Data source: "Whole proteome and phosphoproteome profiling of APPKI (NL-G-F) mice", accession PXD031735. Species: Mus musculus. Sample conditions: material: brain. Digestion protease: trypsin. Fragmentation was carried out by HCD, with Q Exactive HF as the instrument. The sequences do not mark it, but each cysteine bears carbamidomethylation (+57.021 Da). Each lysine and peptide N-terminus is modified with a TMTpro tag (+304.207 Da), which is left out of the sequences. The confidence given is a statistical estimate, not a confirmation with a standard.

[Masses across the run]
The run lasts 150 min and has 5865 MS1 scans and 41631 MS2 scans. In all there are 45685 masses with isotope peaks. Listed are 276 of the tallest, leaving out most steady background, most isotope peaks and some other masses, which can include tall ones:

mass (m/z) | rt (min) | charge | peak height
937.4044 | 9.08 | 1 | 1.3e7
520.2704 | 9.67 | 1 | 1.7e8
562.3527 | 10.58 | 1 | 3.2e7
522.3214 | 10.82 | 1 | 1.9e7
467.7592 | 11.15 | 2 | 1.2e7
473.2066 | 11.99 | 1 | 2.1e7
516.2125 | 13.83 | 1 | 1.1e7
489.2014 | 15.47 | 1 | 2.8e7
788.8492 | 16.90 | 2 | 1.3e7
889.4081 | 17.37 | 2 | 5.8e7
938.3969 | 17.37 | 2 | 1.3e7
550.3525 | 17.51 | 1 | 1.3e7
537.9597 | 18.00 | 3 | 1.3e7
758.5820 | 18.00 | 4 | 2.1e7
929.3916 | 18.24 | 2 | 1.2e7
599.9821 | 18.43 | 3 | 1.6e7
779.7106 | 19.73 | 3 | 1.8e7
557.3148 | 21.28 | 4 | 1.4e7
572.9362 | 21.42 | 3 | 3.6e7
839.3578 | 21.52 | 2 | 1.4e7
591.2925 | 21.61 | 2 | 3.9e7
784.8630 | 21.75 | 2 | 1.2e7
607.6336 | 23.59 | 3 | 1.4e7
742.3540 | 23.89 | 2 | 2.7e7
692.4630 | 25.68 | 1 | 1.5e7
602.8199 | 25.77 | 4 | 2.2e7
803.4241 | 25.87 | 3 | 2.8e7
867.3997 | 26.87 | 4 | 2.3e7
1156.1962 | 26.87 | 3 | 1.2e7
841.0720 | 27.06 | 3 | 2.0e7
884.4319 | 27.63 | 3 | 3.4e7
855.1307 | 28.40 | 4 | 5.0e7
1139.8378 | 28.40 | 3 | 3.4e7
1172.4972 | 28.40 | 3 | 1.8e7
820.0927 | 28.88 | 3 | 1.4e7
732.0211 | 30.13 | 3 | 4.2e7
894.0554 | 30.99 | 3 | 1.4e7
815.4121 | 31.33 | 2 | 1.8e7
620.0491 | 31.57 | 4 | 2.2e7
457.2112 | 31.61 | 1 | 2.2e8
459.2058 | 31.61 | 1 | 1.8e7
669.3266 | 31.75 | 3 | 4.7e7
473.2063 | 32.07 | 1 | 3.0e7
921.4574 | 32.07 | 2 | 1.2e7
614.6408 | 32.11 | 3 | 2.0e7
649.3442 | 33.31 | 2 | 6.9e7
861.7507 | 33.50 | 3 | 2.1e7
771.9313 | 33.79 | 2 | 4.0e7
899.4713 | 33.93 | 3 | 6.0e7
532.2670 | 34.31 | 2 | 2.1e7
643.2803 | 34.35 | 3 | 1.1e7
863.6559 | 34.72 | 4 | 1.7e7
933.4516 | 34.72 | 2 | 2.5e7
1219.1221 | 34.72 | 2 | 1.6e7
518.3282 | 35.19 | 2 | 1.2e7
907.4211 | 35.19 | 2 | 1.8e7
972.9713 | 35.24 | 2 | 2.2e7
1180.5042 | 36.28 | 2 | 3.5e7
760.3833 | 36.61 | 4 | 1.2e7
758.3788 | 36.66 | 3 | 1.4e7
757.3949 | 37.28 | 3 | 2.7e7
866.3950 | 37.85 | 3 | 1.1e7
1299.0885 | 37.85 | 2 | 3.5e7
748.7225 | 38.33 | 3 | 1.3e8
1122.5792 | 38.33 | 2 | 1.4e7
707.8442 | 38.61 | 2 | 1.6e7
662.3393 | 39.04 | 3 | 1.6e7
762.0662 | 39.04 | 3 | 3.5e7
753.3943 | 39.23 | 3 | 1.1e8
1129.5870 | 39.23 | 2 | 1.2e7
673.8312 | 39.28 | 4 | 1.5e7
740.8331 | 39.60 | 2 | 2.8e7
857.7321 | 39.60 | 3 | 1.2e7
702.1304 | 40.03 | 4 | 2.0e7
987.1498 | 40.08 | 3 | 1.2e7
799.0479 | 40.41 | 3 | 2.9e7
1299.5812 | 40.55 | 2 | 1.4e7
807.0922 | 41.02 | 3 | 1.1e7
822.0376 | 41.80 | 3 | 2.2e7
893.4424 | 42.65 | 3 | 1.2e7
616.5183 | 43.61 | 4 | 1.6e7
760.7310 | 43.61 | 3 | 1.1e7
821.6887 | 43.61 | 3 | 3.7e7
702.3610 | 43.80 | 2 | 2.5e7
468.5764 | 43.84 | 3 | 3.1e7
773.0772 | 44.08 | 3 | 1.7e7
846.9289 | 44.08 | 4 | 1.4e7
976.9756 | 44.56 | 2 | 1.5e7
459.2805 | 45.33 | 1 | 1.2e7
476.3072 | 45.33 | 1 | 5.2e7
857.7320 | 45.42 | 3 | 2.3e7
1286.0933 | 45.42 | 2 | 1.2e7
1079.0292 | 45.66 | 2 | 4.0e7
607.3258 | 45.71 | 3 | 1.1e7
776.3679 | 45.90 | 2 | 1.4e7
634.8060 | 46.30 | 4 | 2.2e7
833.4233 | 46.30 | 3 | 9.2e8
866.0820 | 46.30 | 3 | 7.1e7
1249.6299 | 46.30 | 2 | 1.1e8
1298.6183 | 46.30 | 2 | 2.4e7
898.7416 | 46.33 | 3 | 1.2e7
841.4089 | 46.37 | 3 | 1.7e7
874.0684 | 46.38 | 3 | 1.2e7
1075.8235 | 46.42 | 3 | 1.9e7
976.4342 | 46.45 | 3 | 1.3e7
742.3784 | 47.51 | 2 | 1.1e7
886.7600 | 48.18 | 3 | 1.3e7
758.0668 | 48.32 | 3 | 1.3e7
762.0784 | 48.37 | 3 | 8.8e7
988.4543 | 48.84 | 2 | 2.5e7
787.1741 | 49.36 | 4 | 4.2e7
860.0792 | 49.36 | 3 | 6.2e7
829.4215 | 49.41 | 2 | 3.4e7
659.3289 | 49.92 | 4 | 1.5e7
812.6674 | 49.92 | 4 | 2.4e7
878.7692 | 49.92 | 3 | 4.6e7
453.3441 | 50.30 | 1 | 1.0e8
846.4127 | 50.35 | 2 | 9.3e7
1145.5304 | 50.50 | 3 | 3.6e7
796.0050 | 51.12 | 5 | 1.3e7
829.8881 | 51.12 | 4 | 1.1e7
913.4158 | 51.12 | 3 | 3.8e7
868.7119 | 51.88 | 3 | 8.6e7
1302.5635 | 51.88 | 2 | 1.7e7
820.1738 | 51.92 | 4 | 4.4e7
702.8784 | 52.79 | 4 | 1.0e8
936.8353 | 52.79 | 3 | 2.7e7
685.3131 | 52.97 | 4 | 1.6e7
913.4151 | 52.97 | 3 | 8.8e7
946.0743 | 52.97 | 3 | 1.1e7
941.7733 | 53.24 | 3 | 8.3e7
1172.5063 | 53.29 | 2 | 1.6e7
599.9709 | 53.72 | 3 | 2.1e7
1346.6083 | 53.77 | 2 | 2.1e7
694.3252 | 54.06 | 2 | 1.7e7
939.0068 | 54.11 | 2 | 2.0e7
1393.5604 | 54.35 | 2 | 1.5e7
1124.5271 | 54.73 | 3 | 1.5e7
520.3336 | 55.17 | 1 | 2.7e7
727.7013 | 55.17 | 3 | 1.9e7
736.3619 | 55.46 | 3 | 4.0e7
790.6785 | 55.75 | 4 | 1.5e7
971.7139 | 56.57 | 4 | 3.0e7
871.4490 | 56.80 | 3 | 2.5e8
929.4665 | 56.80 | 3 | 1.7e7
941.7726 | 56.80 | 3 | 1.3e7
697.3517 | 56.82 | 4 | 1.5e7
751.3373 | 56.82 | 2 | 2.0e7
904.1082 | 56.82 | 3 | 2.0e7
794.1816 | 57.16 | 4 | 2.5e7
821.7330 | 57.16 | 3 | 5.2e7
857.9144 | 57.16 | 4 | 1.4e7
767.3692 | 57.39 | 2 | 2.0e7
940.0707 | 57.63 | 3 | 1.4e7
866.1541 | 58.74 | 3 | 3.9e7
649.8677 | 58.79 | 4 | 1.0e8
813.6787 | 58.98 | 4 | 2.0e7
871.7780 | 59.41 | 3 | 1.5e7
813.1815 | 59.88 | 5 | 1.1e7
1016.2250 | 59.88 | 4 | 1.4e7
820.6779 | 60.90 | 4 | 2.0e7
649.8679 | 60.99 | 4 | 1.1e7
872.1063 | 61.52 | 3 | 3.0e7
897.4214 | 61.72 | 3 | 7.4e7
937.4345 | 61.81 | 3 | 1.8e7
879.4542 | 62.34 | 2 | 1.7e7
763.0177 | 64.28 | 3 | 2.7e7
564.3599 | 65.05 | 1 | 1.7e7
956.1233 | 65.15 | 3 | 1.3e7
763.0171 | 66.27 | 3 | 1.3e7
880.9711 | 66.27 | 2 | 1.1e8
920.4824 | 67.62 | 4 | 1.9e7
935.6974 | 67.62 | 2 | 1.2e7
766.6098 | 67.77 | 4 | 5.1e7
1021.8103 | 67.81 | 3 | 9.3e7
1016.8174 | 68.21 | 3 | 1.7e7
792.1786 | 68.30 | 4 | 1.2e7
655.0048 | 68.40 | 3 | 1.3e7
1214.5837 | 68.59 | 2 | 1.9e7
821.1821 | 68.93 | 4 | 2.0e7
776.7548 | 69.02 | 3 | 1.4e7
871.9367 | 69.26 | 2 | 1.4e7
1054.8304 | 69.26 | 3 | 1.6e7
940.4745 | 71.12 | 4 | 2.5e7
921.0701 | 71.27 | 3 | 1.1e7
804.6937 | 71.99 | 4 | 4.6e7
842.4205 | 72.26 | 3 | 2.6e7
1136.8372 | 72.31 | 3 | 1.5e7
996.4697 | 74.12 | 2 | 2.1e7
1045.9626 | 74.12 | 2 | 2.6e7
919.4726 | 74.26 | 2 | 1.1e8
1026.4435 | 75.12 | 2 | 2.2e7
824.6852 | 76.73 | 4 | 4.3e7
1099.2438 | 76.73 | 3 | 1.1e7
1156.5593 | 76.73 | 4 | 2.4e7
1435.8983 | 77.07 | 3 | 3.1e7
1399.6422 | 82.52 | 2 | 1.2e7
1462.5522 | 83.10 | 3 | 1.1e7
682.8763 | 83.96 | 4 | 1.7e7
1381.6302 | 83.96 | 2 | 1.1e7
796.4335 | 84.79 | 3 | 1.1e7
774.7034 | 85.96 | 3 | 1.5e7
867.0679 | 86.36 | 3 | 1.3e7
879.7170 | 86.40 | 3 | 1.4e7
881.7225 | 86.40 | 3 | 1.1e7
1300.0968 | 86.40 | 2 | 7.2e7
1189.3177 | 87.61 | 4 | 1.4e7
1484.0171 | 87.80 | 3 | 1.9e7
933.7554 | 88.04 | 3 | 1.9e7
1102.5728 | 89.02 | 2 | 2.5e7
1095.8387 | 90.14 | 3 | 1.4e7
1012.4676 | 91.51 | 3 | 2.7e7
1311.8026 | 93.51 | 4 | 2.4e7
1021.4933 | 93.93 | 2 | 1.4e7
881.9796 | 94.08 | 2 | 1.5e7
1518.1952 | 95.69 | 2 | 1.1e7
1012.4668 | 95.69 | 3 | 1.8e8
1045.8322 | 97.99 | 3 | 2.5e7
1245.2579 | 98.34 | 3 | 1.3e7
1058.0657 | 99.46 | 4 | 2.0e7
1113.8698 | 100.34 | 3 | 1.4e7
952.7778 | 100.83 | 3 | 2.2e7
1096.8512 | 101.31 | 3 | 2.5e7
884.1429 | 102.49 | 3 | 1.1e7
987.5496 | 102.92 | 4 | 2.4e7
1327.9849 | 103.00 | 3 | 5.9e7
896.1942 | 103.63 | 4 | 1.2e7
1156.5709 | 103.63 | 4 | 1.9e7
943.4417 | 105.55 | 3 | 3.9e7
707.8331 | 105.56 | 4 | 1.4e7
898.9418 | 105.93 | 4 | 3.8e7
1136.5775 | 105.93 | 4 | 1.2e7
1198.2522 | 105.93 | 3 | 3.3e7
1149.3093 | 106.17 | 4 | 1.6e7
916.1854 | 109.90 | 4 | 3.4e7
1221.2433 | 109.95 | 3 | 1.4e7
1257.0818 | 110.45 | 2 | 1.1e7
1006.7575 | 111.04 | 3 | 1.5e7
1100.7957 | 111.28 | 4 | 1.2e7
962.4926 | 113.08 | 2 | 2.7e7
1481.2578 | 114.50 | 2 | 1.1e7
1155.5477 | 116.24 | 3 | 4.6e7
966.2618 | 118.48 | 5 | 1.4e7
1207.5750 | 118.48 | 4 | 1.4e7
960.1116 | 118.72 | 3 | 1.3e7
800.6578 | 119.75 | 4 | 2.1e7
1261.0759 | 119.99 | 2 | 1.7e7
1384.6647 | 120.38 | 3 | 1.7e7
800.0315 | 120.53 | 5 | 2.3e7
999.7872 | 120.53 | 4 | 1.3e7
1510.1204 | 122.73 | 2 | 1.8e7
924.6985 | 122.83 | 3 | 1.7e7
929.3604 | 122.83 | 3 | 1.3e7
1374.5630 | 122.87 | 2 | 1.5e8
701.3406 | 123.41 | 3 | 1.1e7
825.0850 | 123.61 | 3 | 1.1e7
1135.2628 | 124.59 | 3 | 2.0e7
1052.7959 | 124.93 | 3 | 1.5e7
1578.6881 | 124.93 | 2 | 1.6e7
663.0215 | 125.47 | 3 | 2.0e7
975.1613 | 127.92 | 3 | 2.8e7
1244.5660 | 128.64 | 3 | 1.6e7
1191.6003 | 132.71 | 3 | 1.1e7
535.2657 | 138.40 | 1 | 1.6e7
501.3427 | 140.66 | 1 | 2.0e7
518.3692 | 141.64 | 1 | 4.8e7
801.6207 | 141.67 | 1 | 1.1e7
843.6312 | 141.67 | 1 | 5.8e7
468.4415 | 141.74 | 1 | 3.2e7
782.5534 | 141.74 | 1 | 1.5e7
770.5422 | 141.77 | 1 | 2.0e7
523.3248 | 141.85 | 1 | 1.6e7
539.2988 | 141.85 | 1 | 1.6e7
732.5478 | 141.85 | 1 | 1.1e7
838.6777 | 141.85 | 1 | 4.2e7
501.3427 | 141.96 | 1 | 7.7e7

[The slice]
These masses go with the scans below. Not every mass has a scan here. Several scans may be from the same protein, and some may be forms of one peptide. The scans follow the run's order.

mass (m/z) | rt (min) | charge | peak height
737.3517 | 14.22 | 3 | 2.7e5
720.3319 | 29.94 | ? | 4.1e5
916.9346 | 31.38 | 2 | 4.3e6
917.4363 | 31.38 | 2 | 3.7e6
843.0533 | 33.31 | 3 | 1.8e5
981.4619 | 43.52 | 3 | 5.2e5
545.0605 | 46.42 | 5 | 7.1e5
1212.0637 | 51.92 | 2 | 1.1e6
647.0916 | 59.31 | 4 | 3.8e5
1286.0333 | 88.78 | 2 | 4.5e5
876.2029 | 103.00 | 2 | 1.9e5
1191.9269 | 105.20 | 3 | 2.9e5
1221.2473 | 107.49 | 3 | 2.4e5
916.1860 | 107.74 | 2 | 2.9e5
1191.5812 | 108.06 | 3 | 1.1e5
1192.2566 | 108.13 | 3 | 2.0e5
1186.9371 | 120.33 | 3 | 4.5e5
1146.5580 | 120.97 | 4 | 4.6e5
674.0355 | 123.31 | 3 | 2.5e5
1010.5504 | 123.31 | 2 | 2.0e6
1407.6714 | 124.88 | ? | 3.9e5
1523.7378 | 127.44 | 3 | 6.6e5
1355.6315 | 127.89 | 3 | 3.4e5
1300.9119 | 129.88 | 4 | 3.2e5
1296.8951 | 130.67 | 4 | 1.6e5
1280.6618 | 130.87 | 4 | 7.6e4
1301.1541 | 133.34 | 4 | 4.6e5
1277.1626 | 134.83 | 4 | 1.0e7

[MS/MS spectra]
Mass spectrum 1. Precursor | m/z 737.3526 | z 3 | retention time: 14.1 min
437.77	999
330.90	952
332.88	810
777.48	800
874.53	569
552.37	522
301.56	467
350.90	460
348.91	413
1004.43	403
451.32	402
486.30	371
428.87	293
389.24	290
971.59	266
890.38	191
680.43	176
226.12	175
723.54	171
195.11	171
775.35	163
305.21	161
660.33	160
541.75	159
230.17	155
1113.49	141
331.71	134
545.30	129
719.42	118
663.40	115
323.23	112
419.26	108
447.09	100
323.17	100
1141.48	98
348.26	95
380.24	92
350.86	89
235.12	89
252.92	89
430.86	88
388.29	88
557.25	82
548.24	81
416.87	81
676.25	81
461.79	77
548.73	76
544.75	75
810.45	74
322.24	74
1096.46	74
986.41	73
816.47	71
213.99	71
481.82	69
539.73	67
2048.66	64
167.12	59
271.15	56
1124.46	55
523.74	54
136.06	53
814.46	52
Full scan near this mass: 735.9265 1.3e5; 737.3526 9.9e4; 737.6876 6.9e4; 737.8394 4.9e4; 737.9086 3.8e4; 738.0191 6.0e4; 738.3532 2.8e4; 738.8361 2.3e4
Fragment assignments:
y1 +K 451.32
y2 +T 552.37
y3 +Q 680.43
y4 +P 777.48
y4(2+) 389.24
y5 +P 874.53
y5(2+) 437.77
y6 +P 971.59
y6(2+) 486.30
b1 +N 419.26
y3-17 663.40
y3-18(2+) 331.71
y4-18(2+) 380.24
b3-98 545.30
b4-98 660.33
b5-98 775.35
b6-98 890.38
b7-98 1004.43
b8-98 1141.48
int PP-28 167.12
int PP 195.11
int PQ 226.12
int HP 235.12
int PPQ 323.17
tag ion 305.21
Putative peptide: NGS[Phospho]DDDNHPPPQTK [near certain]

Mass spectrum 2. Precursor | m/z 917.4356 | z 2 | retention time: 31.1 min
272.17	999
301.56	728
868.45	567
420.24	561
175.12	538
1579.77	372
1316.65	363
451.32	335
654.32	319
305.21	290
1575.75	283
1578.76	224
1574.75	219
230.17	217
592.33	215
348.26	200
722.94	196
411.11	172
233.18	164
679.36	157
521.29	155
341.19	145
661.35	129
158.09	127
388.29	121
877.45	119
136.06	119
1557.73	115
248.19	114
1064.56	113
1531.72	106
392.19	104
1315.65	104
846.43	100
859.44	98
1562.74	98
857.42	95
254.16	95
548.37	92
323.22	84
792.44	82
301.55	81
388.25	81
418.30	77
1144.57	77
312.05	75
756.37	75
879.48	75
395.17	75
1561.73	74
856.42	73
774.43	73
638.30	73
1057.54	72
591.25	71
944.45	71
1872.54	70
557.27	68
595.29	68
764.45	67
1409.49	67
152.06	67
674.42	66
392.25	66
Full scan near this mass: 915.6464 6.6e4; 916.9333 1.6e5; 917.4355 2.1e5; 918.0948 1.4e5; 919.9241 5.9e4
Fragment assignments:
y1 +R 175.12
y2 +P 272.17
b1 +D 420.24
b2 +T 521.29
b3 +A 592.33
b4 +S 679.36
b5 +L 792.44
b6 +S 879.48
y1-17 158.09
y2-18 254.16
y3-98 341.19
y5-98 557.27
y6-98 654.32
y8-98 856.42
y13-98 1315.65
b4-18 661.35
b5-18 774.43
a1 392.25
a5 764.45
tag ion 305.21
y8-98 M+1 857.42
y13-98 M+1 1316.65
Putative peptide: DTASLSTTPSES[Phospho]PR as its M+1 isotope [very likely]

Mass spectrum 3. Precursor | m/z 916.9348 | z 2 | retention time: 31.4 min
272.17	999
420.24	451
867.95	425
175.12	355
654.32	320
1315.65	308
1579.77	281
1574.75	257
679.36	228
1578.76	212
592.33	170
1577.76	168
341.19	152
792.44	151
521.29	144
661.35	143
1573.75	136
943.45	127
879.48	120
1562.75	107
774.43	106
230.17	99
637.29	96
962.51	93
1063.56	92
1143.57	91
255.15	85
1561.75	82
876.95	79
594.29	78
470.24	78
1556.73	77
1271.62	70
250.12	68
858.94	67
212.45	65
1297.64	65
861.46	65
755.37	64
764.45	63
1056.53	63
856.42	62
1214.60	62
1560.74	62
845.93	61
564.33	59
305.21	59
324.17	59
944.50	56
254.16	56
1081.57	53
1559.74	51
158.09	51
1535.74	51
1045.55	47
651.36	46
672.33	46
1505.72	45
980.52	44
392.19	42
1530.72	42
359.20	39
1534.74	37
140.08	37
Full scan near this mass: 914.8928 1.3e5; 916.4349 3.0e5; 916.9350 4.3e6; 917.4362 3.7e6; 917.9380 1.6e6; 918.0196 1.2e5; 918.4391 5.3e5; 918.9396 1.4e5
Fragment assignments:
y1 +R 175.12
y2 +P 272.17
b1 +D 420.24
b2 +T 521.29
b3 +A 592.33
b4 +S 679.36
b5 +L 792.44
b6 +S 879.48
b7 +T 980.52
b8 +T 1081.57
y1-17 158.09
y2-18 254.16
y2-17 255.15
y3-98 341.19
y4-98 470.24
y6-98 654.32
y7-98 755.37
y8-98 856.42
y9-98 943.45
y10-98 1056.53
y11-98 1143.57
y12-98 1214.60
y13-98 1315.65
b4-18 661.35
b5-18 774.43
b6-18 861.46
b7-18 962.51
b8-18 1063.56
a3 564.33
a4 651.36
a5 764.45
p-98(2+) 867.95
tag ion 305.21
Putative peptide: DTASLSTTPSES[Phospho]PR [near certain]

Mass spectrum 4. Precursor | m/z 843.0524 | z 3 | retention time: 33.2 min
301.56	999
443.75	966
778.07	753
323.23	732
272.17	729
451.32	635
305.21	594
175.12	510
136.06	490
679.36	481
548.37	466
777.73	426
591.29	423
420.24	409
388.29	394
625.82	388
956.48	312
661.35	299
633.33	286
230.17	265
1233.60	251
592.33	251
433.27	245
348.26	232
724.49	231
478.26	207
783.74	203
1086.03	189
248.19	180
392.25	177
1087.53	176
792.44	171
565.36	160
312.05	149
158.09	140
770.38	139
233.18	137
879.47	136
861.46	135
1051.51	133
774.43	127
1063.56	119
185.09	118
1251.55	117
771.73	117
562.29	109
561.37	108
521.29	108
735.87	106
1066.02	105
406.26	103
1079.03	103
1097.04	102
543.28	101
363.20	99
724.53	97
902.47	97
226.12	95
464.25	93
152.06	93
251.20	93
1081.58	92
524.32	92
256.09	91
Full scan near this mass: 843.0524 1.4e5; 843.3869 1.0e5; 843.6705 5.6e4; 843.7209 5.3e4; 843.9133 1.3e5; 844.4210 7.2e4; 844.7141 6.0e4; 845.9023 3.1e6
Relative to scan 3, the neutral mass is about 694.28 Da heavier. Recurring here: scan 3's b1, b2, b3, b4, b5, b6, b8 and y1.
Fragment assignments:
y1 +R 175.12
y3 +TS 363.20
y5 +QA 562.29
y6 +A 633.33
y8(2+) +PR 443.75
b1 +D 420.24
b2 +T 521.29
b3 +A 592.33
b4 +S 679.36
b5 +L 792.44
b6 +S 879.47
b8 +TT 1081.58
y1-17 158.09
y9-98(2+) 478.26
y11-98 1251.55
b4-18 661.35
b5-18 774.43
b6-18 861.46
b8-18 1063.56
a1 392.25
tag ion 305.21
Putative peptide: DTASLSTTPS[Phospho]ES[Phospho]PRAQATSR [likely] / DTASLSTT[Phospho]PSES[Phospho]PRAQATSR [long shot] / DTASLST[Phospho]TPSES[Phospho]PRAQATSR [long shot]

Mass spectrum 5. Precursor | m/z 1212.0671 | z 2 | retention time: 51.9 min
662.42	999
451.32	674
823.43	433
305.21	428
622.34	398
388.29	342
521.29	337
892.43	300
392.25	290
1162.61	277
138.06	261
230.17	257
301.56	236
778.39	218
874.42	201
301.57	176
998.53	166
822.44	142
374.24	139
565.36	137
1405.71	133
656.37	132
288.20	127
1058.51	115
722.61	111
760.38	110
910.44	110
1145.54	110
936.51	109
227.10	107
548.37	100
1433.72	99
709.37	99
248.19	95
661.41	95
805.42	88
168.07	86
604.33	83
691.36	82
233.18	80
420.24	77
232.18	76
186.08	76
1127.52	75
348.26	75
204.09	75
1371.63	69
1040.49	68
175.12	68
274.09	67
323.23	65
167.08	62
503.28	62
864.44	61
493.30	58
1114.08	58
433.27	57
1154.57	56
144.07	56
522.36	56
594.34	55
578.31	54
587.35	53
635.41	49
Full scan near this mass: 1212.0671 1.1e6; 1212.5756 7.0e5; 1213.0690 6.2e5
Fragment assignments:
y1 +K 451.32
y4 +CPN[Deamidated] 823.43
y5 +I 936.51
y7 +PE 1162.61
b1 +S 392.25
b2 +E 521.29
b3 +T 622.34
b4 +S 709.37
b6 +SN 910.44
y4-18 805.42
b2-18 503.28
b3-18 604.33
b4-18 691.36
b5-18 778.39
b6-18 892.43
a2 493.30
a3 594.34
tag ion 305.21
Putative peptide: SETSSNPS[Phospho]SPEICPN[Deamidated]K [toss-up] / SETSSNPSS[Phospho]PEICPNK as its M+1 isotope [long shot] / SETSSNPS[Phospho]SPEICPNK as its M+1 isotope [long shot]

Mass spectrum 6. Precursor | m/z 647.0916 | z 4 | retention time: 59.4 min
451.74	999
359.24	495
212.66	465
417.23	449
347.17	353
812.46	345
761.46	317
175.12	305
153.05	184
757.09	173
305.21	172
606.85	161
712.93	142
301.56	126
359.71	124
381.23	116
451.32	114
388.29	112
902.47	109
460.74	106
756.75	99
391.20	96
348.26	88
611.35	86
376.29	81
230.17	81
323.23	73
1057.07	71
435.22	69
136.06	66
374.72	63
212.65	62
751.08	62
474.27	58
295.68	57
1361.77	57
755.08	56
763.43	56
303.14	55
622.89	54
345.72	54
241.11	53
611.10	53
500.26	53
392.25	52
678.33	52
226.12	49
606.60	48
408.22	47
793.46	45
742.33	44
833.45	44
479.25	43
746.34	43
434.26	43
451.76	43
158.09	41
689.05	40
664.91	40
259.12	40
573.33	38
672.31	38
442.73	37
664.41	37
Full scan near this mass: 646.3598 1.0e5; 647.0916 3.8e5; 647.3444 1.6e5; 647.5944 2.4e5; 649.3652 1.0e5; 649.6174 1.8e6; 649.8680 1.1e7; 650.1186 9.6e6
Fragment assignments:
y1 +R 175.12
y3 +AI 359.24
y4 +D 474.27
y8 812.46
y9(2+) +K 622.89
y12(2+) +PPM[Oxidation] 793.46
b2(2+) +RE 295.68
b3(2+) +Q 359.71
b4 +D 833.45
b4(2+) 417.23
y1-17 158.09
y12-64(2+) 761.46
b2-17 573.33
b4-18(2+) 408.22
b5-98 902.47
b5-98(2+) 451.74
b6-98(2+) 500.26
int PGA 226.12
tag ion 305.21
Putative peptide: REQDS[Phospho]PPM[Oxidation]KPGALDAIR [near certain]

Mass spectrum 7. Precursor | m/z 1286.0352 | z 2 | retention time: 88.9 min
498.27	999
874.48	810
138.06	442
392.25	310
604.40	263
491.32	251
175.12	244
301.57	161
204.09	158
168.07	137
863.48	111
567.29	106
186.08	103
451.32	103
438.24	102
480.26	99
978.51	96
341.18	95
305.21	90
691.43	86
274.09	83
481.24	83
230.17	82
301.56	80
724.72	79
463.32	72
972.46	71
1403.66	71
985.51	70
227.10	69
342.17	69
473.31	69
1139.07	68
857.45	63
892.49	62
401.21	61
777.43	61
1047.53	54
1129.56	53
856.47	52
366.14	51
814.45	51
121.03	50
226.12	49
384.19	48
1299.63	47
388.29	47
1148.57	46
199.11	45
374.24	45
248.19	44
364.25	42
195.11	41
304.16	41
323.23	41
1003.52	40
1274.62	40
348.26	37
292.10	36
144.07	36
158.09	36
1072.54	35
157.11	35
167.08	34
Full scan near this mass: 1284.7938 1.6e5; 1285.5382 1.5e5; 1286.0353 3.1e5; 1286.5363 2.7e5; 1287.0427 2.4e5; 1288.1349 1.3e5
Fragment assignments:
y1 +R 175.12
y2 +E 304.16
y3 +P 401.21
y4 +P 498.27
y8 972.46
b1 +S 392.25
b2 +V 491.32
b3 +L 604.40
b4 +S 691.43
b6 +GD 863.48
b7 +D 978.51
y1-18 157.11
y1-17 158.09
y3-17 384.19
y4-18 480.26
y4-17 481.24
y5-98 567.29
y7-98 777.43
y8-98 874.48
y9-98 1003.52
b2-18 473.31
b8-98 1047.53
b9-98 1148.57
a1 364.25
a2 463.32
int PP 195.11
int EP-28 199.11
int EP 227.10
tag ion 305.21
Putative peptide: SVLSGDDS[Phospho]TGS[Phospho]EPPLS[Phospho]PPER [likely] / SVLSGDDST[Phospho]GS[Phospho]EPPLS[Phospho]PPER [long shot] / SVLSGDDS[Phospho]T[Phospho]GSEPPLS[Phospho]PPER [long shot]

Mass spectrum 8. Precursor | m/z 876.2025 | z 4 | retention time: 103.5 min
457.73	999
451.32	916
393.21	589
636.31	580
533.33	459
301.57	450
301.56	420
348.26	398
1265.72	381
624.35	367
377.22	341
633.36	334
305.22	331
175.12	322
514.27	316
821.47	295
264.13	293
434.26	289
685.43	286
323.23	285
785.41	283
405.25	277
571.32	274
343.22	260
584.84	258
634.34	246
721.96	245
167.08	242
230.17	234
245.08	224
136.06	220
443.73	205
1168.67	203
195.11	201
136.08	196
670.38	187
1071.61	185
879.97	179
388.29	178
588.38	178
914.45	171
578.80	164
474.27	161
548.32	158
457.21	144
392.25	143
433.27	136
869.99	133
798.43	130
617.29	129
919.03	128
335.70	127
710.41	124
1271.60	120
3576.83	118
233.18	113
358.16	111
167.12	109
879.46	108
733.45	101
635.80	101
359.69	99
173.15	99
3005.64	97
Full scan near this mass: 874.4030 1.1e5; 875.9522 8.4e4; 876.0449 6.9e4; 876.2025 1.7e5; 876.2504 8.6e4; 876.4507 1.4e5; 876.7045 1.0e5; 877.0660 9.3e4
Fragment assignments:
y1 +K 451.32
y2 +H 588.38
y3 +P 685.43
y3(2+) 343.22
y7 1071.61
y8 +P 1168.67
y8(2+) 584.84
y9 +P 1265.72
y9(2+) 633.36
b1 +E 434.26
b2 +V 533.33
b3 +H 670.38
b3(2+) 335.70
b4 +D 785.41
b4(2+) 393.21
b5 +E 914.45
b5(2+) 457.73
b6(2+) +L 514.27
b7(2+) +E 578.80
b8 +D 1271.60
b8(2+) 636.31
y13-98(2+) 821.47
y14-98(2+) 869.99
int PP-28 167.12
int PP 195.11
int DE 245.08
int DEL 358.16
int PPPL 405.25
tag ion 305.22
Putative peptide: EVHDELEDLPSPPPPLS[Phospho]PPPTTSPHK [near certain]

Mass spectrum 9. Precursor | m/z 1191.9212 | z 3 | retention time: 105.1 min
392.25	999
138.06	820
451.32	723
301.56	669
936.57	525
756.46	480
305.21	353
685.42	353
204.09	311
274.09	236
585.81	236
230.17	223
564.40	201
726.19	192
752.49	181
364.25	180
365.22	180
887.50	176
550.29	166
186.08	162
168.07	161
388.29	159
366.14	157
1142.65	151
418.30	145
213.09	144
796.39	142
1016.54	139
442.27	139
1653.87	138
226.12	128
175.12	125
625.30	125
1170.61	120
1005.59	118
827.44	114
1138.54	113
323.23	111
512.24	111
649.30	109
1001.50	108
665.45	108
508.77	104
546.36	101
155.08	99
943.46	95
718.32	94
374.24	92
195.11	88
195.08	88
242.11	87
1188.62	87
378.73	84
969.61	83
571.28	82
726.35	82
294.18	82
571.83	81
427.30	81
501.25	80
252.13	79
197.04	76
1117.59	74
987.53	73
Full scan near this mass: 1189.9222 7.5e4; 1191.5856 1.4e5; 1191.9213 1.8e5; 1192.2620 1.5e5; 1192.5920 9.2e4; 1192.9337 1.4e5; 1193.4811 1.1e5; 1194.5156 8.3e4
Fragment assignments:
y1 +K 451.32
y2 +L 564.40
y3 +T 665.45
y4 +S 752.49
y6 +PS 936.57
b1 +S 392.25
b4 +PPV 685.42
b5 +A 756.46
b6 +M 887.50
b7 +E 1016.54
b8 +T 1117.59
b9 +A 1188.62
y7-98 1005.59
y8-98 1142.65
y8-98(2+) 571.83
y13-98 1653.87
y13-98(2+) 827.44
b9-18 1170.61
a1 364.25
int PP 195.11
int PD 213.09
int PPV 294.18
int PPVA 365.22
int PDALD 512.24
int PPVAME 625.30
int PDALDH 649.30
tag ion 305.21
Putative peptide: SPPVAMETASTGM[Oxidation]AAVPDALDHS[Phospho]PSSTLK as its M+1 isotope [near certain]

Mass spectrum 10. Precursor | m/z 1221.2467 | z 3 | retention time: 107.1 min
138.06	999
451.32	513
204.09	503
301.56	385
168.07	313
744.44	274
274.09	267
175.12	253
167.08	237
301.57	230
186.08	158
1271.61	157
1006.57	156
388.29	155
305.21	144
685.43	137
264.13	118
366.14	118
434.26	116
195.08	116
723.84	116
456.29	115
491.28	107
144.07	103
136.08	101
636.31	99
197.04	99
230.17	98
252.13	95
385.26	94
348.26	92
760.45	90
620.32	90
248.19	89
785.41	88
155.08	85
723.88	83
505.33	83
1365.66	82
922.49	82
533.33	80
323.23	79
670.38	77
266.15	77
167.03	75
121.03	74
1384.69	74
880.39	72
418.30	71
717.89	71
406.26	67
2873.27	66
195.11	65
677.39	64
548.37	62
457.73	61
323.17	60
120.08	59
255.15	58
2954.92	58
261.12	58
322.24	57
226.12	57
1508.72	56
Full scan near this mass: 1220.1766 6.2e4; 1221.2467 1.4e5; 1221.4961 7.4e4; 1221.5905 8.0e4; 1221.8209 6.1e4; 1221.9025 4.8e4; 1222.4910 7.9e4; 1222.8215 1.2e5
Fragment assignments:
y1 +K 451.32
y3 +PH 685.43
b1 +E 434.26
b2 +V 533.33
b3 +H 670.38
b4 +D 785.41
b5(2+) +E 457.73
b8 +LED 1271.61
b8(2+) 636.31
b9 +L 1384.69
a1 406.26
a2 505.33
tag ion 305.21
Putative peptide: EVHDELEDLPS[Phospho]PPPPLS[Phospho]PPPTTS[Phospho]PHK [long shot] / EVHDELEDLPS[Phospho]PPPPLSPPPTT[Phospho]S[Phospho]PHK [long shot] / EVHDELEDLPS[Phospho]PPPPLSPPPT[Phospho]TS[Phospho]PHK [long shot] / EVHDELEDLPSPPPPLS[Phospho]PPPTT[Phospho]S[Phospho]PHK [long shot]

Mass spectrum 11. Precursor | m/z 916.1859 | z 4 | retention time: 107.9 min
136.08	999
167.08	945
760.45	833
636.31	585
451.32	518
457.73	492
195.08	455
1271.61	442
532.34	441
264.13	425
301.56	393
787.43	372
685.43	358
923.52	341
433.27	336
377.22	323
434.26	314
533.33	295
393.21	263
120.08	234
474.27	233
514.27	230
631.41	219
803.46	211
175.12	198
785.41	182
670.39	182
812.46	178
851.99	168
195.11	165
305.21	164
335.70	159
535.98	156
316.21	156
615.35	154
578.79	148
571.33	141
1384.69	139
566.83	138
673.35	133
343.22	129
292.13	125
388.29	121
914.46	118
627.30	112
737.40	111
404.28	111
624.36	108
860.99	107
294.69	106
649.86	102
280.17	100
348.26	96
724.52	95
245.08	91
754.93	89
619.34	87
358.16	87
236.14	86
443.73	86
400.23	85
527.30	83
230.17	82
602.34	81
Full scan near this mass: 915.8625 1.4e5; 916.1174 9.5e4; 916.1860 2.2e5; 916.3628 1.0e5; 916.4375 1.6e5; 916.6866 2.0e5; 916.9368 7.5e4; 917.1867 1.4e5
Against scan 8, this peptide measures about 159.93 Da heavier. The peaks in common include that scan's b5(2+), b6(2+), b7(2+), b8, b8(2+), y1, y3 and y3(2+).
Fragment assignments:
y1 +K 451.32
y2(2+) +H 294.69
y3 +P 685.43
y3(2+) 343.22
y9(2+) 673.35
b1 +E 434.26
b2 +V 533.33
b3 +H 670.39
b3(2+) 335.70
b4 +D 785.41
b4(2+) 393.21
b5 +E 914.46
b5(2+) 457.73
b6(2+) +L 514.27
b7(2+) +E 578.79
b8 +D 1271.61
b8(2+) 636.31
b9 +L 1384.69
y7-98(2+) 527.30
y9-98(2+) 624.36
b8-18(2+) 627.30
int DEL 358.16
tag ion 305.21
Putative peptide: EVHDELEDLPS[Phospho]PPPPLS[Phospho]PPPTTS[Phospho]PHK [toss-up] / EVHDELEDLPS[Phospho]PPPPLS[Phospho]PPPT[Phospho]TSPHK [long shot] / EVHDELEDLPS[Phospho]PPPPLS[Phospho]PPPTT[Phospho]SPHK [long shot]

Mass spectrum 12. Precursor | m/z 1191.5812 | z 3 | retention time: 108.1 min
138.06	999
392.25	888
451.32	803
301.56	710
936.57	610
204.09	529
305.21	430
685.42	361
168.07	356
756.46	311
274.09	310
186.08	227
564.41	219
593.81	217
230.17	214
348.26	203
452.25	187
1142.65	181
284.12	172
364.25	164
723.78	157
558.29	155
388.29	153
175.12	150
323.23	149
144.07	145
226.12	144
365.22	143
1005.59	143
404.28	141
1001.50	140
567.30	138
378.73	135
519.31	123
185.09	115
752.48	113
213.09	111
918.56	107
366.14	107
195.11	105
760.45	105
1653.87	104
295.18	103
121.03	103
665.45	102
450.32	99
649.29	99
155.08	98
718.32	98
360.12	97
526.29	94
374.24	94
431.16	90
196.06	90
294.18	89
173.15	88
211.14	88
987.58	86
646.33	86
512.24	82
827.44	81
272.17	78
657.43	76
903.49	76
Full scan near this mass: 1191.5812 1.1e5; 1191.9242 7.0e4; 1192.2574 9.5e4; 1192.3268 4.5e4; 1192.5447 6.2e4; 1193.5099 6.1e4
Fragment assignments:
y1 +K 451.32
y2 +L 564.41
y3 +T 665.45
y4 +S 752.48
y6 +PS 936.57
b1 +S 392.25
b4 +PPV 685.42
b5 +A 756.46
b6 +M[Oxidation] 903.49
y6-18 918.56
y7-98 1005.59
y8-98 1142.65
y13-98 1653.87
y13-98(2+) 827.44
a1 364.25
a4 657.43
int PDA 284.12
int PPV 294.18
int PPVA 365.22
int PDALD 512.24
int PDALDH 649.29
tag ion 305.21
Putative peptide: SPPVAM[Oxidation]ETASTGMAAVPDALDHS[Phospho]PSSTLK [very likely]

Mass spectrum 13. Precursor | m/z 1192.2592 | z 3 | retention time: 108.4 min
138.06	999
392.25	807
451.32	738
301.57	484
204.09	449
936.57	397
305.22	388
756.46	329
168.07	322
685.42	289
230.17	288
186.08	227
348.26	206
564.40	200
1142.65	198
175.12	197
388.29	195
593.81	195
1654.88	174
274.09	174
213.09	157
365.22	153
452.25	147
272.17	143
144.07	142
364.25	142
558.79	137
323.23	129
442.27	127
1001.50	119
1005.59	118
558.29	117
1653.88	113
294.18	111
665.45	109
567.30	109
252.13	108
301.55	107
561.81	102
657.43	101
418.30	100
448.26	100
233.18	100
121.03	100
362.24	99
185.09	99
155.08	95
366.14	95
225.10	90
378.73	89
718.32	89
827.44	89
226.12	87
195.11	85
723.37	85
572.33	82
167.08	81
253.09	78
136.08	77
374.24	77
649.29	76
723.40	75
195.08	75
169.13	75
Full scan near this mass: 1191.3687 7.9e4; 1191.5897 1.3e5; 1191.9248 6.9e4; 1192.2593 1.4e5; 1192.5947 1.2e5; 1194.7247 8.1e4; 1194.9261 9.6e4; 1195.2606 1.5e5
Fragment assignments:
y1 +K 451.32
y2 +L 564.40
y3 +T 665.45
y6 +PSS 936.57
b1 +S 392.25
b4 +PPV 685.42
b5 +A 756.46
y7-98 1005.59
y8-98 1142.65
y13-98 1653.88
y13-98(2+) 827.44
a1 364.25
a4 657.43
int PPV 294.18
int PPVA 365.22
int PDALDH 649.29
tag ion 305.22
y13-98 M+1 1654.88
Putative peptide: SPPVAM[Oxidation]ETASTGMAAVPDALDHS[Phospho]PSSTLK as its M+2 isotope [very likely]

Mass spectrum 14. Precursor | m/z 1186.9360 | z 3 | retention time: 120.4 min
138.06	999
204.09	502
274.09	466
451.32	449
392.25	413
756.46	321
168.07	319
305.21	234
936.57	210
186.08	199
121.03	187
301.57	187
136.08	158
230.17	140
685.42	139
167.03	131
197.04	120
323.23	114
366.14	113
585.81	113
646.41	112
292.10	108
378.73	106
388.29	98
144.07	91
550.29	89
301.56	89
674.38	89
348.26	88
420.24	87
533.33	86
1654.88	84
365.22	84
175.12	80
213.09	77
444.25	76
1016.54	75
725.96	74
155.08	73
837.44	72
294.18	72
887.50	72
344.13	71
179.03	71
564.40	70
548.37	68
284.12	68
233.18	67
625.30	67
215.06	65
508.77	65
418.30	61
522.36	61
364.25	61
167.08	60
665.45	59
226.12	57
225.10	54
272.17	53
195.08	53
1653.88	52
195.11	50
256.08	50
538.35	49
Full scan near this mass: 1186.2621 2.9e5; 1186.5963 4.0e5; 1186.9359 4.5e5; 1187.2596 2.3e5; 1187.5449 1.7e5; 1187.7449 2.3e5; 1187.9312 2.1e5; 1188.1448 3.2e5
Fragment assignments:
y1 +K 451.32
y2 +L 564.40
y3 +T 665.45
y6 +PSS 936.57
b1 +S 392.25
b4 +PPV 685.42
b5 +A 756.46
b6 +M 887.50
b7 +E 1016.54
y13-18 1653.88
a1 364.25
int PDA 284.12
int PPV 294.18
int PPVA 365.22
int PPVAME 625.30
tag ion 305.21
y13-18 M+1 1654.88
Putative peptide: SPPVAMET[Phospho]ASTGMAAVPDALDHSPSSTLK as its M+2 isotope [toss-up] / SPPVAMETASTGMAAVPDALDHS[Phospho]PSSTLK as its M+2 isotope [long shot]

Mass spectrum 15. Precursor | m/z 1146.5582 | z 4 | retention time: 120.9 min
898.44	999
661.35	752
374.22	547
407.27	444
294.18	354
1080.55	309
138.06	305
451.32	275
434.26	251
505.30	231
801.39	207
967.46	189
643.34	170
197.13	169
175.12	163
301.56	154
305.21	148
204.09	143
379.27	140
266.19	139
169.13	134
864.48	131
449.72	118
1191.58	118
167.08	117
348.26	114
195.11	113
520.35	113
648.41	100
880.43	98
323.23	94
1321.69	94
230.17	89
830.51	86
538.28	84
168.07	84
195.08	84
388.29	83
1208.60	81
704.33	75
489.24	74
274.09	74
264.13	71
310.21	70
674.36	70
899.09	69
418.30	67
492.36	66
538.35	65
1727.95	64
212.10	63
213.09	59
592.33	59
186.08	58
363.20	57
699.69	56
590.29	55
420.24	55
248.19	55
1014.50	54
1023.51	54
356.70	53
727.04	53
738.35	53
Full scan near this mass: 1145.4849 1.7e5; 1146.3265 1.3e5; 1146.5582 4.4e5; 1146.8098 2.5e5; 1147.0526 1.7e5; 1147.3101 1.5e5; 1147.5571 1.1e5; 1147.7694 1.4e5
Fragment assignments:
y1 +R 175.12
y4 +AGA 374.22
y5 +D 489.24
y6 +T 590.29
y7 +N 704.33
y8 +P 801.39
y9 +P 898.44
y9(2+) 449.72
b1 +E 434.26
b2 +A 505.30
b3 +S 592.33
y9-18 880.43
y10-98 967.46
y11-98 1080.55
y12-98 1208.60
y13-98 1321.69
y17-98 1727.95
y17-98(2+) 864.48
b4-98 661.35
int PV-28 169.13
int PP 195.11
int PV 197.13
int PN 212.10
int PPV 294.18
int PVL 310.21
int PAPP 363.20
int PPVL 407.27
int PPVLI 520.35
int PPVLIQ 648.41
int PPTHIQ 674.36
tag ion 305.21
Putative peptide: EASS[Phospho]PPTHIQLQEEM[Oxidation]EPVEGPAPPVLIQLS[Phospho]PPNTDAGAR [very likely]

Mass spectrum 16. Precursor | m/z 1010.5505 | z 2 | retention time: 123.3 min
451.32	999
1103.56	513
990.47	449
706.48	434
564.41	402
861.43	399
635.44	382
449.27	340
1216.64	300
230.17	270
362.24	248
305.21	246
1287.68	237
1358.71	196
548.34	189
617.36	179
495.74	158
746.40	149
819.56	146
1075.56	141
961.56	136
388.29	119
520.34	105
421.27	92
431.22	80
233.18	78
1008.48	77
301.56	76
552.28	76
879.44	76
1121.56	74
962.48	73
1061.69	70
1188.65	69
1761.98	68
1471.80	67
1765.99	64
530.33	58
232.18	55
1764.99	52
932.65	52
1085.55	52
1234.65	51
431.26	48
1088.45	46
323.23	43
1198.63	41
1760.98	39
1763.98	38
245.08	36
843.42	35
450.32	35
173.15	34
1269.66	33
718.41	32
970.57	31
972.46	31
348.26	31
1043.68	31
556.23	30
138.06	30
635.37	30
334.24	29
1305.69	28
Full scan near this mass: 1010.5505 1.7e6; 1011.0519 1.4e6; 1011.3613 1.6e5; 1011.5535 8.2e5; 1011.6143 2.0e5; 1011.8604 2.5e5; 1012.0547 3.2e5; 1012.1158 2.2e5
Fragment assignments:
y1 +K 451.32
y2 +I 564.41
y3 +A 635.44
y4 +A 706.48
y5 +I 819.56
y6 +L 932.65
y7 +E 1061.69
b1 +G 362.24
b2 +S 449.27
b3 +V 548.34
b7 1088.45
y7-18 1043.68
b2-18 431.26
b3-18 530.33
b4-98 617.36
b5-98 746.40
b6-98 861.43
b7-98 990.47
b8-98 1103.56
b9-98 1216.64
b10-98 1287.68
b11-98 1358.71
b12-98 1471.80
a1 334.24
a2 421.27
a3 520.34
p-98(2+) 961.56
int ED 245.08
tag ion 305.21
Putative peptide: GSVS[Phospho]EDELIAAIK [near certain]

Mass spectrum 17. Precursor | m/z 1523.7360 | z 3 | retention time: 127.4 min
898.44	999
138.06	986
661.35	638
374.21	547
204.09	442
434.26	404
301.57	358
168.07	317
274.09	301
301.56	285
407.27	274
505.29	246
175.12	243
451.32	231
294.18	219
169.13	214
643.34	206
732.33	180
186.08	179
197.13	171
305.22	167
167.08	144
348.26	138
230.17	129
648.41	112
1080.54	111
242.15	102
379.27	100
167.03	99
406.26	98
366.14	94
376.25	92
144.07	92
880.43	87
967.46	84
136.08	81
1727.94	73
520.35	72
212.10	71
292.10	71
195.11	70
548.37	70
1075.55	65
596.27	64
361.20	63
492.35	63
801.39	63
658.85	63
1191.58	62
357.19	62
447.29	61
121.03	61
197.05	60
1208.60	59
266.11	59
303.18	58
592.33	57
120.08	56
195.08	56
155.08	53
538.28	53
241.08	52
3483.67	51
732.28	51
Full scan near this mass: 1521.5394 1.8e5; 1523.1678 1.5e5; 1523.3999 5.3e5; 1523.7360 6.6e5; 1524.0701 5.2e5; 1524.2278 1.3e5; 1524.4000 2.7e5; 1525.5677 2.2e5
Fragment assignments:
y1 +R 175.12
y3 +GA 303.18
y4 +A 374.21
y8 801.39
y9 +P 898.44
b1 +E 434.26
b2 +A 505.29
b3 +S 592.33
b8(2+) 596.27
y4-17 357.19
y9-18 880.43
y10-98 967.46
y11-98 1080.54
y12-98 1208.60
y17-98 1727.94
b4-98 661.35
a1 406.26
int PPV 294.18
int PPVL 407.27
int PPVLI 520.35
int PPVLIQ 648.41
tag ion 305.22
Putative peptide: EASS[Phospho]PPTHIQLQEEMEPVEGPAPPVLIQLS[Phospho]PPNTDAGAR as its M+2 isotope [very likely]

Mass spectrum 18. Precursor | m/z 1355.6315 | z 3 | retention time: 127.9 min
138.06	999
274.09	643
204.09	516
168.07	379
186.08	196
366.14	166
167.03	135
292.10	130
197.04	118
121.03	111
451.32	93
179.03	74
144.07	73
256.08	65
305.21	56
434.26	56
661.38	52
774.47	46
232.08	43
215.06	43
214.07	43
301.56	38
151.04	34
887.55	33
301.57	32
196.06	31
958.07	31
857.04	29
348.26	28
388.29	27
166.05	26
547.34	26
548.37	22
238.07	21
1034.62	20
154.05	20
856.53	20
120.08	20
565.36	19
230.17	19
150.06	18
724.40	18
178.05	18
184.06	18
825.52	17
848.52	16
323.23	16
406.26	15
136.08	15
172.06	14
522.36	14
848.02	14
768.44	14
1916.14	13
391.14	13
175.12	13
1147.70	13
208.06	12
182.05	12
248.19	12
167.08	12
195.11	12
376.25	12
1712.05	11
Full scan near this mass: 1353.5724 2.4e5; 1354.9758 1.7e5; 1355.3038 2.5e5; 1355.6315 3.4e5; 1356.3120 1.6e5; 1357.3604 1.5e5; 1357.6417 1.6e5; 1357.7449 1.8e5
Fragment assignments:
y1 +K 451.32
y2 +N 565.36
y4 +FL 825.52
b1 +E 434.26
b2 +L 547.34
b3 +N 661.38
b4 +I 774.47
b5 +L 887.55
b6 +F 1034.62
b7 +L 1147.70
a1 406.26
HexNAc fragment 138.06
HexNAc fragment 144.07
HexNAc-2H2O 168.07
HexNAc-H2O 186.08
HexNAc 204.09
HexHexNAc 366.14
Y0(2+) 856.53
Y1(2+) 958.07
Y0 1712.05
F immonium 120.08
tag ion 305.21
Y0(2+) M+1 857.04
Putative peptide: ELNILFLNK plus an N-glycan near 2353 Da; its composition is open [very likely]

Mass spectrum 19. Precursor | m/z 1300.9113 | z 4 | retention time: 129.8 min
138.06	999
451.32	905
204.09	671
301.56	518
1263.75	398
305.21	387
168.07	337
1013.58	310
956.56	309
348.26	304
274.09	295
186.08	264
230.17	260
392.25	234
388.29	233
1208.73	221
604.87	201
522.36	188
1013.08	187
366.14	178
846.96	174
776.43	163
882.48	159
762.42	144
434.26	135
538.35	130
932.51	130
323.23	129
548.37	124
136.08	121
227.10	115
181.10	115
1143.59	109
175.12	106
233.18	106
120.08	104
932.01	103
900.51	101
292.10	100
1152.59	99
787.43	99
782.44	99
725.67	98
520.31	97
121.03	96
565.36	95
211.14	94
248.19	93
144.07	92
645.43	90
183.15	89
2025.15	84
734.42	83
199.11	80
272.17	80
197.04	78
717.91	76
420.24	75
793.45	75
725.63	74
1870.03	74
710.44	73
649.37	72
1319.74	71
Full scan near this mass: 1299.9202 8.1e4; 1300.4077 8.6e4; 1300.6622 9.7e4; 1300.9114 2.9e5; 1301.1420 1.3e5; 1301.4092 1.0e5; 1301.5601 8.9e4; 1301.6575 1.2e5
Fragment assignments:
y1 +K 451.32
y2 +N 565.36
y5 +PFF 956.56
y8 +PPL 1263.75
b1 +S 392.25
b2 +Q 520.31
b4 +QQ 776.43
b5 +K 1208.73
b5(2+) 604.87
b7(2+) +PE 717.91
b8(2+) +E 782.44
b9(2+) +E 846.96
b10(2+) +A 882.48
b11(2+) +V 932.01
y17-64 2025.15
F immonium 120.08
tag ion 305.21
b11(2+) M+1 932.51
Putative peptide: SQQQKPEEEAVSSS[Phospho]QS[Phospho]PTATEIPGPLGSGLM[Oxidation]PPLPFFNK as its M+1 isotope [long shot] / SQQQKPEEEAVSS[Phospho]SQS[Phospho]PTATEIPGPLGSGLM[Oxidation]PPLPFFNK as its M+1 isotope [long shot] / SQQQKPEEEAVSSSQS[Phospho]PTATEIPGPLGS[Phospho]GLM[Oxidation]PPLPFFNK as its M+1 isotope [long shot] / SQQQKPEEEAVSSSQS[Phospho]PTAT[Phospho]EIPGPLGSGLM[Oxidation]PPLPFFNK as its M+1 isotope [long shot]

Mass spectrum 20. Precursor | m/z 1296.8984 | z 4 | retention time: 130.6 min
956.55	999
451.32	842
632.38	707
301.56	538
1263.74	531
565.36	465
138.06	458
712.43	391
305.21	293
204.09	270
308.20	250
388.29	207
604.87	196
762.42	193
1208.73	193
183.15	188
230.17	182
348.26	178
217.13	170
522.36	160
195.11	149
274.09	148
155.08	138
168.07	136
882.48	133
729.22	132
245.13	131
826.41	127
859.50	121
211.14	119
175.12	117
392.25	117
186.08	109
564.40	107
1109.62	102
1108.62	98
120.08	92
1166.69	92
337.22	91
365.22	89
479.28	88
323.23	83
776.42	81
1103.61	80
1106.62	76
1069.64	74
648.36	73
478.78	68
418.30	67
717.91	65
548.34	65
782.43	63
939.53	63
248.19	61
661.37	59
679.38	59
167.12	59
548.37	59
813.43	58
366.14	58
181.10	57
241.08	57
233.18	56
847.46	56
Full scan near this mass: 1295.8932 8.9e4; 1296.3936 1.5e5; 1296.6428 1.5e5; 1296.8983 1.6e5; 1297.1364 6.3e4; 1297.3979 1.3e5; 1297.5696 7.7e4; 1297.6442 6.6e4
Fragment assignments:
y1 +K 451.32
y2 +N 565.36
y3 +F 712.43
y4 +F 859.50
y5 +P 956.55
y5(2+) 478.78
y6 +L 1069.64
y7 +P 1166.69
y8 +P 1263.74
y8(2+) 632.38
b1 +S 392.25
b3 +QQ 648.36
b4 +Q 776.42
b5 +K 1208.73
b5(2+) 604.87
b7(2+) +PE 717.91
b8(2+) +E 782.43
b10(2+) +EA 882.48
y2-17 548.34
y5-17 939.53
int PG 155.08
int PP-28 167.12
int IP-28 183.15
int PP 195.11
int IP 211.14
int PF-28 217.13
int PF 245.13
int PPL 308.20
int IPGP 365.22
F immonium 120.08
tag ion 305.21
y5(2+) M+1 479.28
Putative peptide: SQQQKPEEEAVSS[Phospho]SQS[Phospho]PTATEIPGPLGSGLMPPLPFFNK as its M+1 isotope [long shot] / SQQQKPEEEAVSSS[Phospho]QS[Phospho]PTATEIPGPLGSGLMPPLPFFNK as its M+1 isotope [long shot] / SQQQKPEEEAVSSSQS[Phospho]PTATEIPGPLGS[Phospho]GLMPPLPFFNK as its M+1 isotope [long shot] / SQQQKPEEEAVS[Phospho]SSQS[Phospho]PTATEIPGPLGSGLMPPLPFFNK as its M+1 isotope [long shot]

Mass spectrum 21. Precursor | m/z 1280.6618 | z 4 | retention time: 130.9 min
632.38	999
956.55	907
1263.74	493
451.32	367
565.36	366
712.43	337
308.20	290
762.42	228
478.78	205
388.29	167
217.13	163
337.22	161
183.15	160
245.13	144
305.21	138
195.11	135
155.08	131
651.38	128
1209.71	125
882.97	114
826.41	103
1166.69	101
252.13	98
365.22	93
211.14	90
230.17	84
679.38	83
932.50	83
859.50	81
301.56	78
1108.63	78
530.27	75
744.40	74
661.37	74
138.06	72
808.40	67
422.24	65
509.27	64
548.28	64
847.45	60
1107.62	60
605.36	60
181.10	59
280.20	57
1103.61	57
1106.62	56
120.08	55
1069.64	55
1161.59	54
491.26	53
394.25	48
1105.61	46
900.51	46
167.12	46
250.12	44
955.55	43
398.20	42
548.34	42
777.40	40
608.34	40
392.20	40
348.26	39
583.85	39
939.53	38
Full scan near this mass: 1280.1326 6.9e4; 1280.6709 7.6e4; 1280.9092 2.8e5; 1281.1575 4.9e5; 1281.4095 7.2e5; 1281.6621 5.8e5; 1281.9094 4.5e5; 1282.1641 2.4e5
Fragment assignments:
y1 +K 451.32
y2 +N 565.36
y3 +F 712.43
y4 +F 859.50
y5 +P 956.55
y5(2+) 478.78
y6 +L 1069.64
y7 +P 1166.69
y7(2+) 583.85
y8 +P 1263.74
y8(2+) 632.38
y2-17 548.34
y5-17 939.53
int PG 155.08
int PP-28 167.12
int IP-28 183.15
int PP 195.11
int IP 211.14
int PF-28 217.13
int PF 245.13
int PGP 252.13
int PPL 308.20
int IPGP 365.22
int PFF 392.20
int PGPLG 422.24
int PGPLGS 509.27
F immonium 120.08
tag ion 305.21
Putative peptide: SQQQKPEEEAVSSSQS[Phospho]PTATEIPGPLGSGLM[Oxidation]PPLPFFNK [long shot] / SQQQKPEEEAVS[Phospho]SSQSPTATEIPGPLGSGLM[Oxidation]PPLPFFNK [long shot] / SQQQKPEEEAVSS[Phospho]SQSPTATEIPGPLGSGLM[Oxidation]PPLPFFNK [long shot] / SQQQKPEEEAVSSS[Phospho]QSPTATEIPGPLGSGLM[Oxidation]PPLPFFNK [long shot]

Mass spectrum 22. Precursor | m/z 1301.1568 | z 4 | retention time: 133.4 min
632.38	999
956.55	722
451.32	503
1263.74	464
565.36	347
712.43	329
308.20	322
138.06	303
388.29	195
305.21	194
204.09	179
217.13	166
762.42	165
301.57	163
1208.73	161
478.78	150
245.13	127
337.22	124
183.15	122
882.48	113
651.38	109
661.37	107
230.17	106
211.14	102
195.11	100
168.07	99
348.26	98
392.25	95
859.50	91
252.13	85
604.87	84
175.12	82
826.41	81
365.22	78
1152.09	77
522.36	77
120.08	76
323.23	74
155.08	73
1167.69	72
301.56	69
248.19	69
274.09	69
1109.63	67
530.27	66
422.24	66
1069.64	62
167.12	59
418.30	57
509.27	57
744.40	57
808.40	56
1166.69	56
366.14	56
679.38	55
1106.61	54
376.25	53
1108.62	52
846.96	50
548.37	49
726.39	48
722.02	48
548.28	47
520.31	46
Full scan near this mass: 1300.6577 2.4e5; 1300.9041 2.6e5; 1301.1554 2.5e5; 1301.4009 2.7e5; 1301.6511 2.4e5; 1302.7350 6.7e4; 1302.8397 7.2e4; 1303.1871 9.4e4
Fragment assignments:
y1 +K 451.32
y2 +N 565.36
y3 +F 712.43
y4 +F 859.50
y5 +P 956.55
y5(2+) 478.78
y6 +L 1069.64
y7 +P 1166.69
y8 +P 1263.74
y8(2+) 632.38
b1 +S 392.25
b2 +Q 520.31
b5 +QQK 1208.73
b5(2+) 604.87
b9(2+) 846.96
b10(2+) +A 882.48
int PG 155.08
int PP-28 167.12
int IP-28 183.15
int PP 195.11
int IP 211.14
int PF-28 217.13
int PF 245.13
int PGP 252.13
int PPL 308.20
int IPGP 365.22
int PGPLG 422.24
int PGPLGS 509.27
F immonium 120.08
tag ion 305.21
y7 M+1 1167.69
Putative peptide: SQQQKPEEEAVSS[Phospho]SQS[Phospho]PTATEIPGPLGSGLM[Oxidation]PPLPFFNK as its M+2 isotope [long shot] / SQQQKPEEEAVSSS[Phospho]QS[Phospho]PTATEIPGPLGSGLM[Oxidation]PPLPFFNK as its M+2 isotope [long shot] / SQQQKPEEEAVS[Phospho]SSQS[Phospho]PTATEIPGPLGSGLM[Oxidation]PPLPFFNK as its M+2 isotope [long shot] / SQQQKPEEEAVSSSQS[Phospho]PTATEIPGPLGS[Phospho]GLM[Oxidation]PPLPFFNK as its M+2 isotope [long shot]

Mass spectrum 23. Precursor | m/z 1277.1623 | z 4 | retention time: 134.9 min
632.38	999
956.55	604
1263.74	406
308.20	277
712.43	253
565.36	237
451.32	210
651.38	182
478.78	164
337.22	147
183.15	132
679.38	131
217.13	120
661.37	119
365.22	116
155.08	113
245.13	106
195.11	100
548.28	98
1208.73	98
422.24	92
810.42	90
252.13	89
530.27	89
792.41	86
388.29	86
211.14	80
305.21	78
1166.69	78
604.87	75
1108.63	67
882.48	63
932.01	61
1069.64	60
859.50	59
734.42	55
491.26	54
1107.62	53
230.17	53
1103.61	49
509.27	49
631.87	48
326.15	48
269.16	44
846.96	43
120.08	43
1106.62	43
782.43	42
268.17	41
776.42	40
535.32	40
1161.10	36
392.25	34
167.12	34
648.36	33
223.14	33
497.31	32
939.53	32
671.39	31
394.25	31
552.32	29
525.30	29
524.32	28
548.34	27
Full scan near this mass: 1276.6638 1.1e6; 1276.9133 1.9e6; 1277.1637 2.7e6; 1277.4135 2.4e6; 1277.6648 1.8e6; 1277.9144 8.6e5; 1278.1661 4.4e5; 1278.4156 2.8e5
Fragment assignments:
y1 +K 451.32
y2 +N 565.36
y3 +F 712.43
y4 +F 859.50
y5 +P 956.55
y5(2+) 478.78
y6 +L 1069.64
y6(2+) 535.32
y7 +P 1166.69
y8 +P 1263.74
y8(2+) 632.38
b1 +S 392.25
b3 +QQ 648.36
b4 +Q 776.42
b5 +K 1208.73
b5(2+) 604.87
b9(2+) 846.96
b10(2+) +A 882.48
b11(2+) +V 932.01
y2-17 548.34
y5-17 939.53
b16-98(2+) 1161.10
int PG 155.08
int PP-28 167.12
int IP-28 183.15
int PP 195.11
int IP 211.14
int PF-28 217.13
int PF 245.13
int PGP 252.13
int IPG 268.17
int PPL 308.20
int MPP 326.15
int IPGP 365.22
int PGPLG 422.24
int PGPLGS 509.27
int PLGSGL 525.30
int PPLPF 552.32
F immonium 120.08
tag ion 305.21
Putative peptide: SQQQKPEEEAVSSSQS[Phospho]PTATEIPGPLGSGLMPPLPFFNK as its M+2 isotope [toss-up] / SQQQKPEEEAVSSS[Phospho]QSPTATEIPGPLGSGLMPPLPFFNK as its M+2 isotope [long shot] / SQQQKPEEEAVSS[Phospho]SQSPTATEIPGPLGSGLMPPLPFFNK as its M+2 isotope [long shot] / SQQQKPEEEAVS[Phospho]SSQSPTATEIPGPLGSGLMPPLPFFNK as its M+2 isotope [long shot]

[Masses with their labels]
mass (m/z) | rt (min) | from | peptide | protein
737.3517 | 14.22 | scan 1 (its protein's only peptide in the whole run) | NGS[Phospho]DDDNHPPPQTK | Vcf1 (rests on one peptide)
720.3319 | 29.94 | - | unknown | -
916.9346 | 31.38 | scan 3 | DTASLSTTPSES[Phospho]PR | Gphn
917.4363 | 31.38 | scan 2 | DTASLSTTPSES[Phospho]PR as its M+1 isotope | Gphn
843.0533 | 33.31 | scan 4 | DTASLSTTPS[Phospho]ES[Phospho]PRAQATSR (site uncertain) | Gphn
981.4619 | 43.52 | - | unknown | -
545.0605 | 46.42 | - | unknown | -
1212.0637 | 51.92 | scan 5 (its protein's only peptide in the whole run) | SETSSNPS[Phospho]SPEICPN[Deamidated]K (modification uncertain) | Rap1gap2 (rests on one peptide)
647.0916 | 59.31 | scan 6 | REQDS[Phospho]PPM[Oxidation]KPGALDAIR | Rtn1
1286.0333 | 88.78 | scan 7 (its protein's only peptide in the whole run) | SVLSGDDS[Phospho]TGS[Phospho]EPPLS[Phospho]PPER (site uncertain) | Kcnc2 (rests on one peptide)
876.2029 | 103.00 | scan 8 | EVHDELEDLPSPPPPLS[Phospho]PPPTTSPHK | Gphn
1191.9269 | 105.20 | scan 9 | SPPVAMETASTGM[Oxidation]AAVPDALDHS[Phospho]PSSTLK as its M+1 isotope | Rtn1
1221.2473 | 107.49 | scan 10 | EVHDELEDLPS[Phospho]PPPPLS[Phospho]PPPTTS[Phospho]PHK (only a guess) | Gphn, if the peptide is right
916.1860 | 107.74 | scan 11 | EVHDELEDLPS[Phospho]PPPPLS[Phospho]PPPTTS[Phospho]PHK (site uncertain) | Gphn
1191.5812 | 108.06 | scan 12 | SPPVAM[Oxidation]ETASTGMAAVPDALDHS[Phospho]PSSTLK | Rtn1
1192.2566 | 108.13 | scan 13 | SPPVAM[Oxidation]ETASTGMAAVPDALDHS[Phospho]PSSTLK as its M+2 isotope | Rtn1
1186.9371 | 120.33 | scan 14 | SPPVAMET[Phospho]ASTGMAAVPDALDHSPSSTLK as its M+2 isotope (site uncertain) | Rtn1
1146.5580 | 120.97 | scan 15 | EASS[Phospho]PPTHIQLQEEM[Oxidation]EPVEGPAPPVLIQLS[Phospho]PPNTDAGAR | Acin1
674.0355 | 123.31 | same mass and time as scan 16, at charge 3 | GSVS[Phospho]EDELIAAIK | Rtn1
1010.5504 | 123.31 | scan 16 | GSVS[Phospho]EDELIAAIK | Rtn1
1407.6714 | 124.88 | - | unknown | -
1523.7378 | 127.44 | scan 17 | EASS[Phospho]PPTHIQLQEEMEPVEGPAPPVLIQLS[Phospho]PPNTDAGAR as its M+2 isotope | Acin1
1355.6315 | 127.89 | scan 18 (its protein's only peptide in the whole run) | ELNILFLNK with an N-glycan of about 2353 Da, composition not settled | Cadm2 (rests on one peptide)
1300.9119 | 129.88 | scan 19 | SQQQKPEEEAVSSS[Phospho]QS[Phospho]PTATEIPGPLGSGLM[Oxidation]PPLPFFNK as its M+1 isotope (only a guess) | Rtn1, if the peptide is right
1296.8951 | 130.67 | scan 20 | SQQQKPEEEAVSS[Phospho]SQS[Phospho]PTATEIPGPLGSGLMPPLPFFNK as its M+1 isotope (only a guess) | Rtn1, if the peptide is right
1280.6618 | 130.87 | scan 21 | SQQQKPEEEAVSSSQS[Phospho]PTATEIPGPLGSGLM[Oxidation]PPLPFFNK (only a guess) | Rtn1, if the peptide is right
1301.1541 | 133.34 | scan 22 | SQQQKPEEEAVSS[Phospho]SQS[Phospho]PTATEIPGPLGSGLM[Oxidation]PPLPFFNK as its M+2 isotope (only a guess) | Rtn1, if the peptide is right
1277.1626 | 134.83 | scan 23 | SQQQKPEEEAVSSSQS[Phospho]PTATEIPGPLGSGLMPPLPFFNK as its M+2 isotope (only a guess) | Rtn1, if the peptide is right

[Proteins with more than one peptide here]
- Scans 2, 3, 4, 8 and 11: 3 peptides of Gephyrin (Gphn, Q8BUV3). These scans cover residues 178-203 and 259-278 of its 769 residues. Scan 10 may belong here too.
- Scans 6, 9, 12, 13, 14 and 16: 3 peptides of Reticulon-1 (Rtn1, Q8K0T0). These scans cover residues 70-98, 349-361 and 483-499 of its 780 residues. Scans 19, 20, 21, 22 and 23 may belong here too.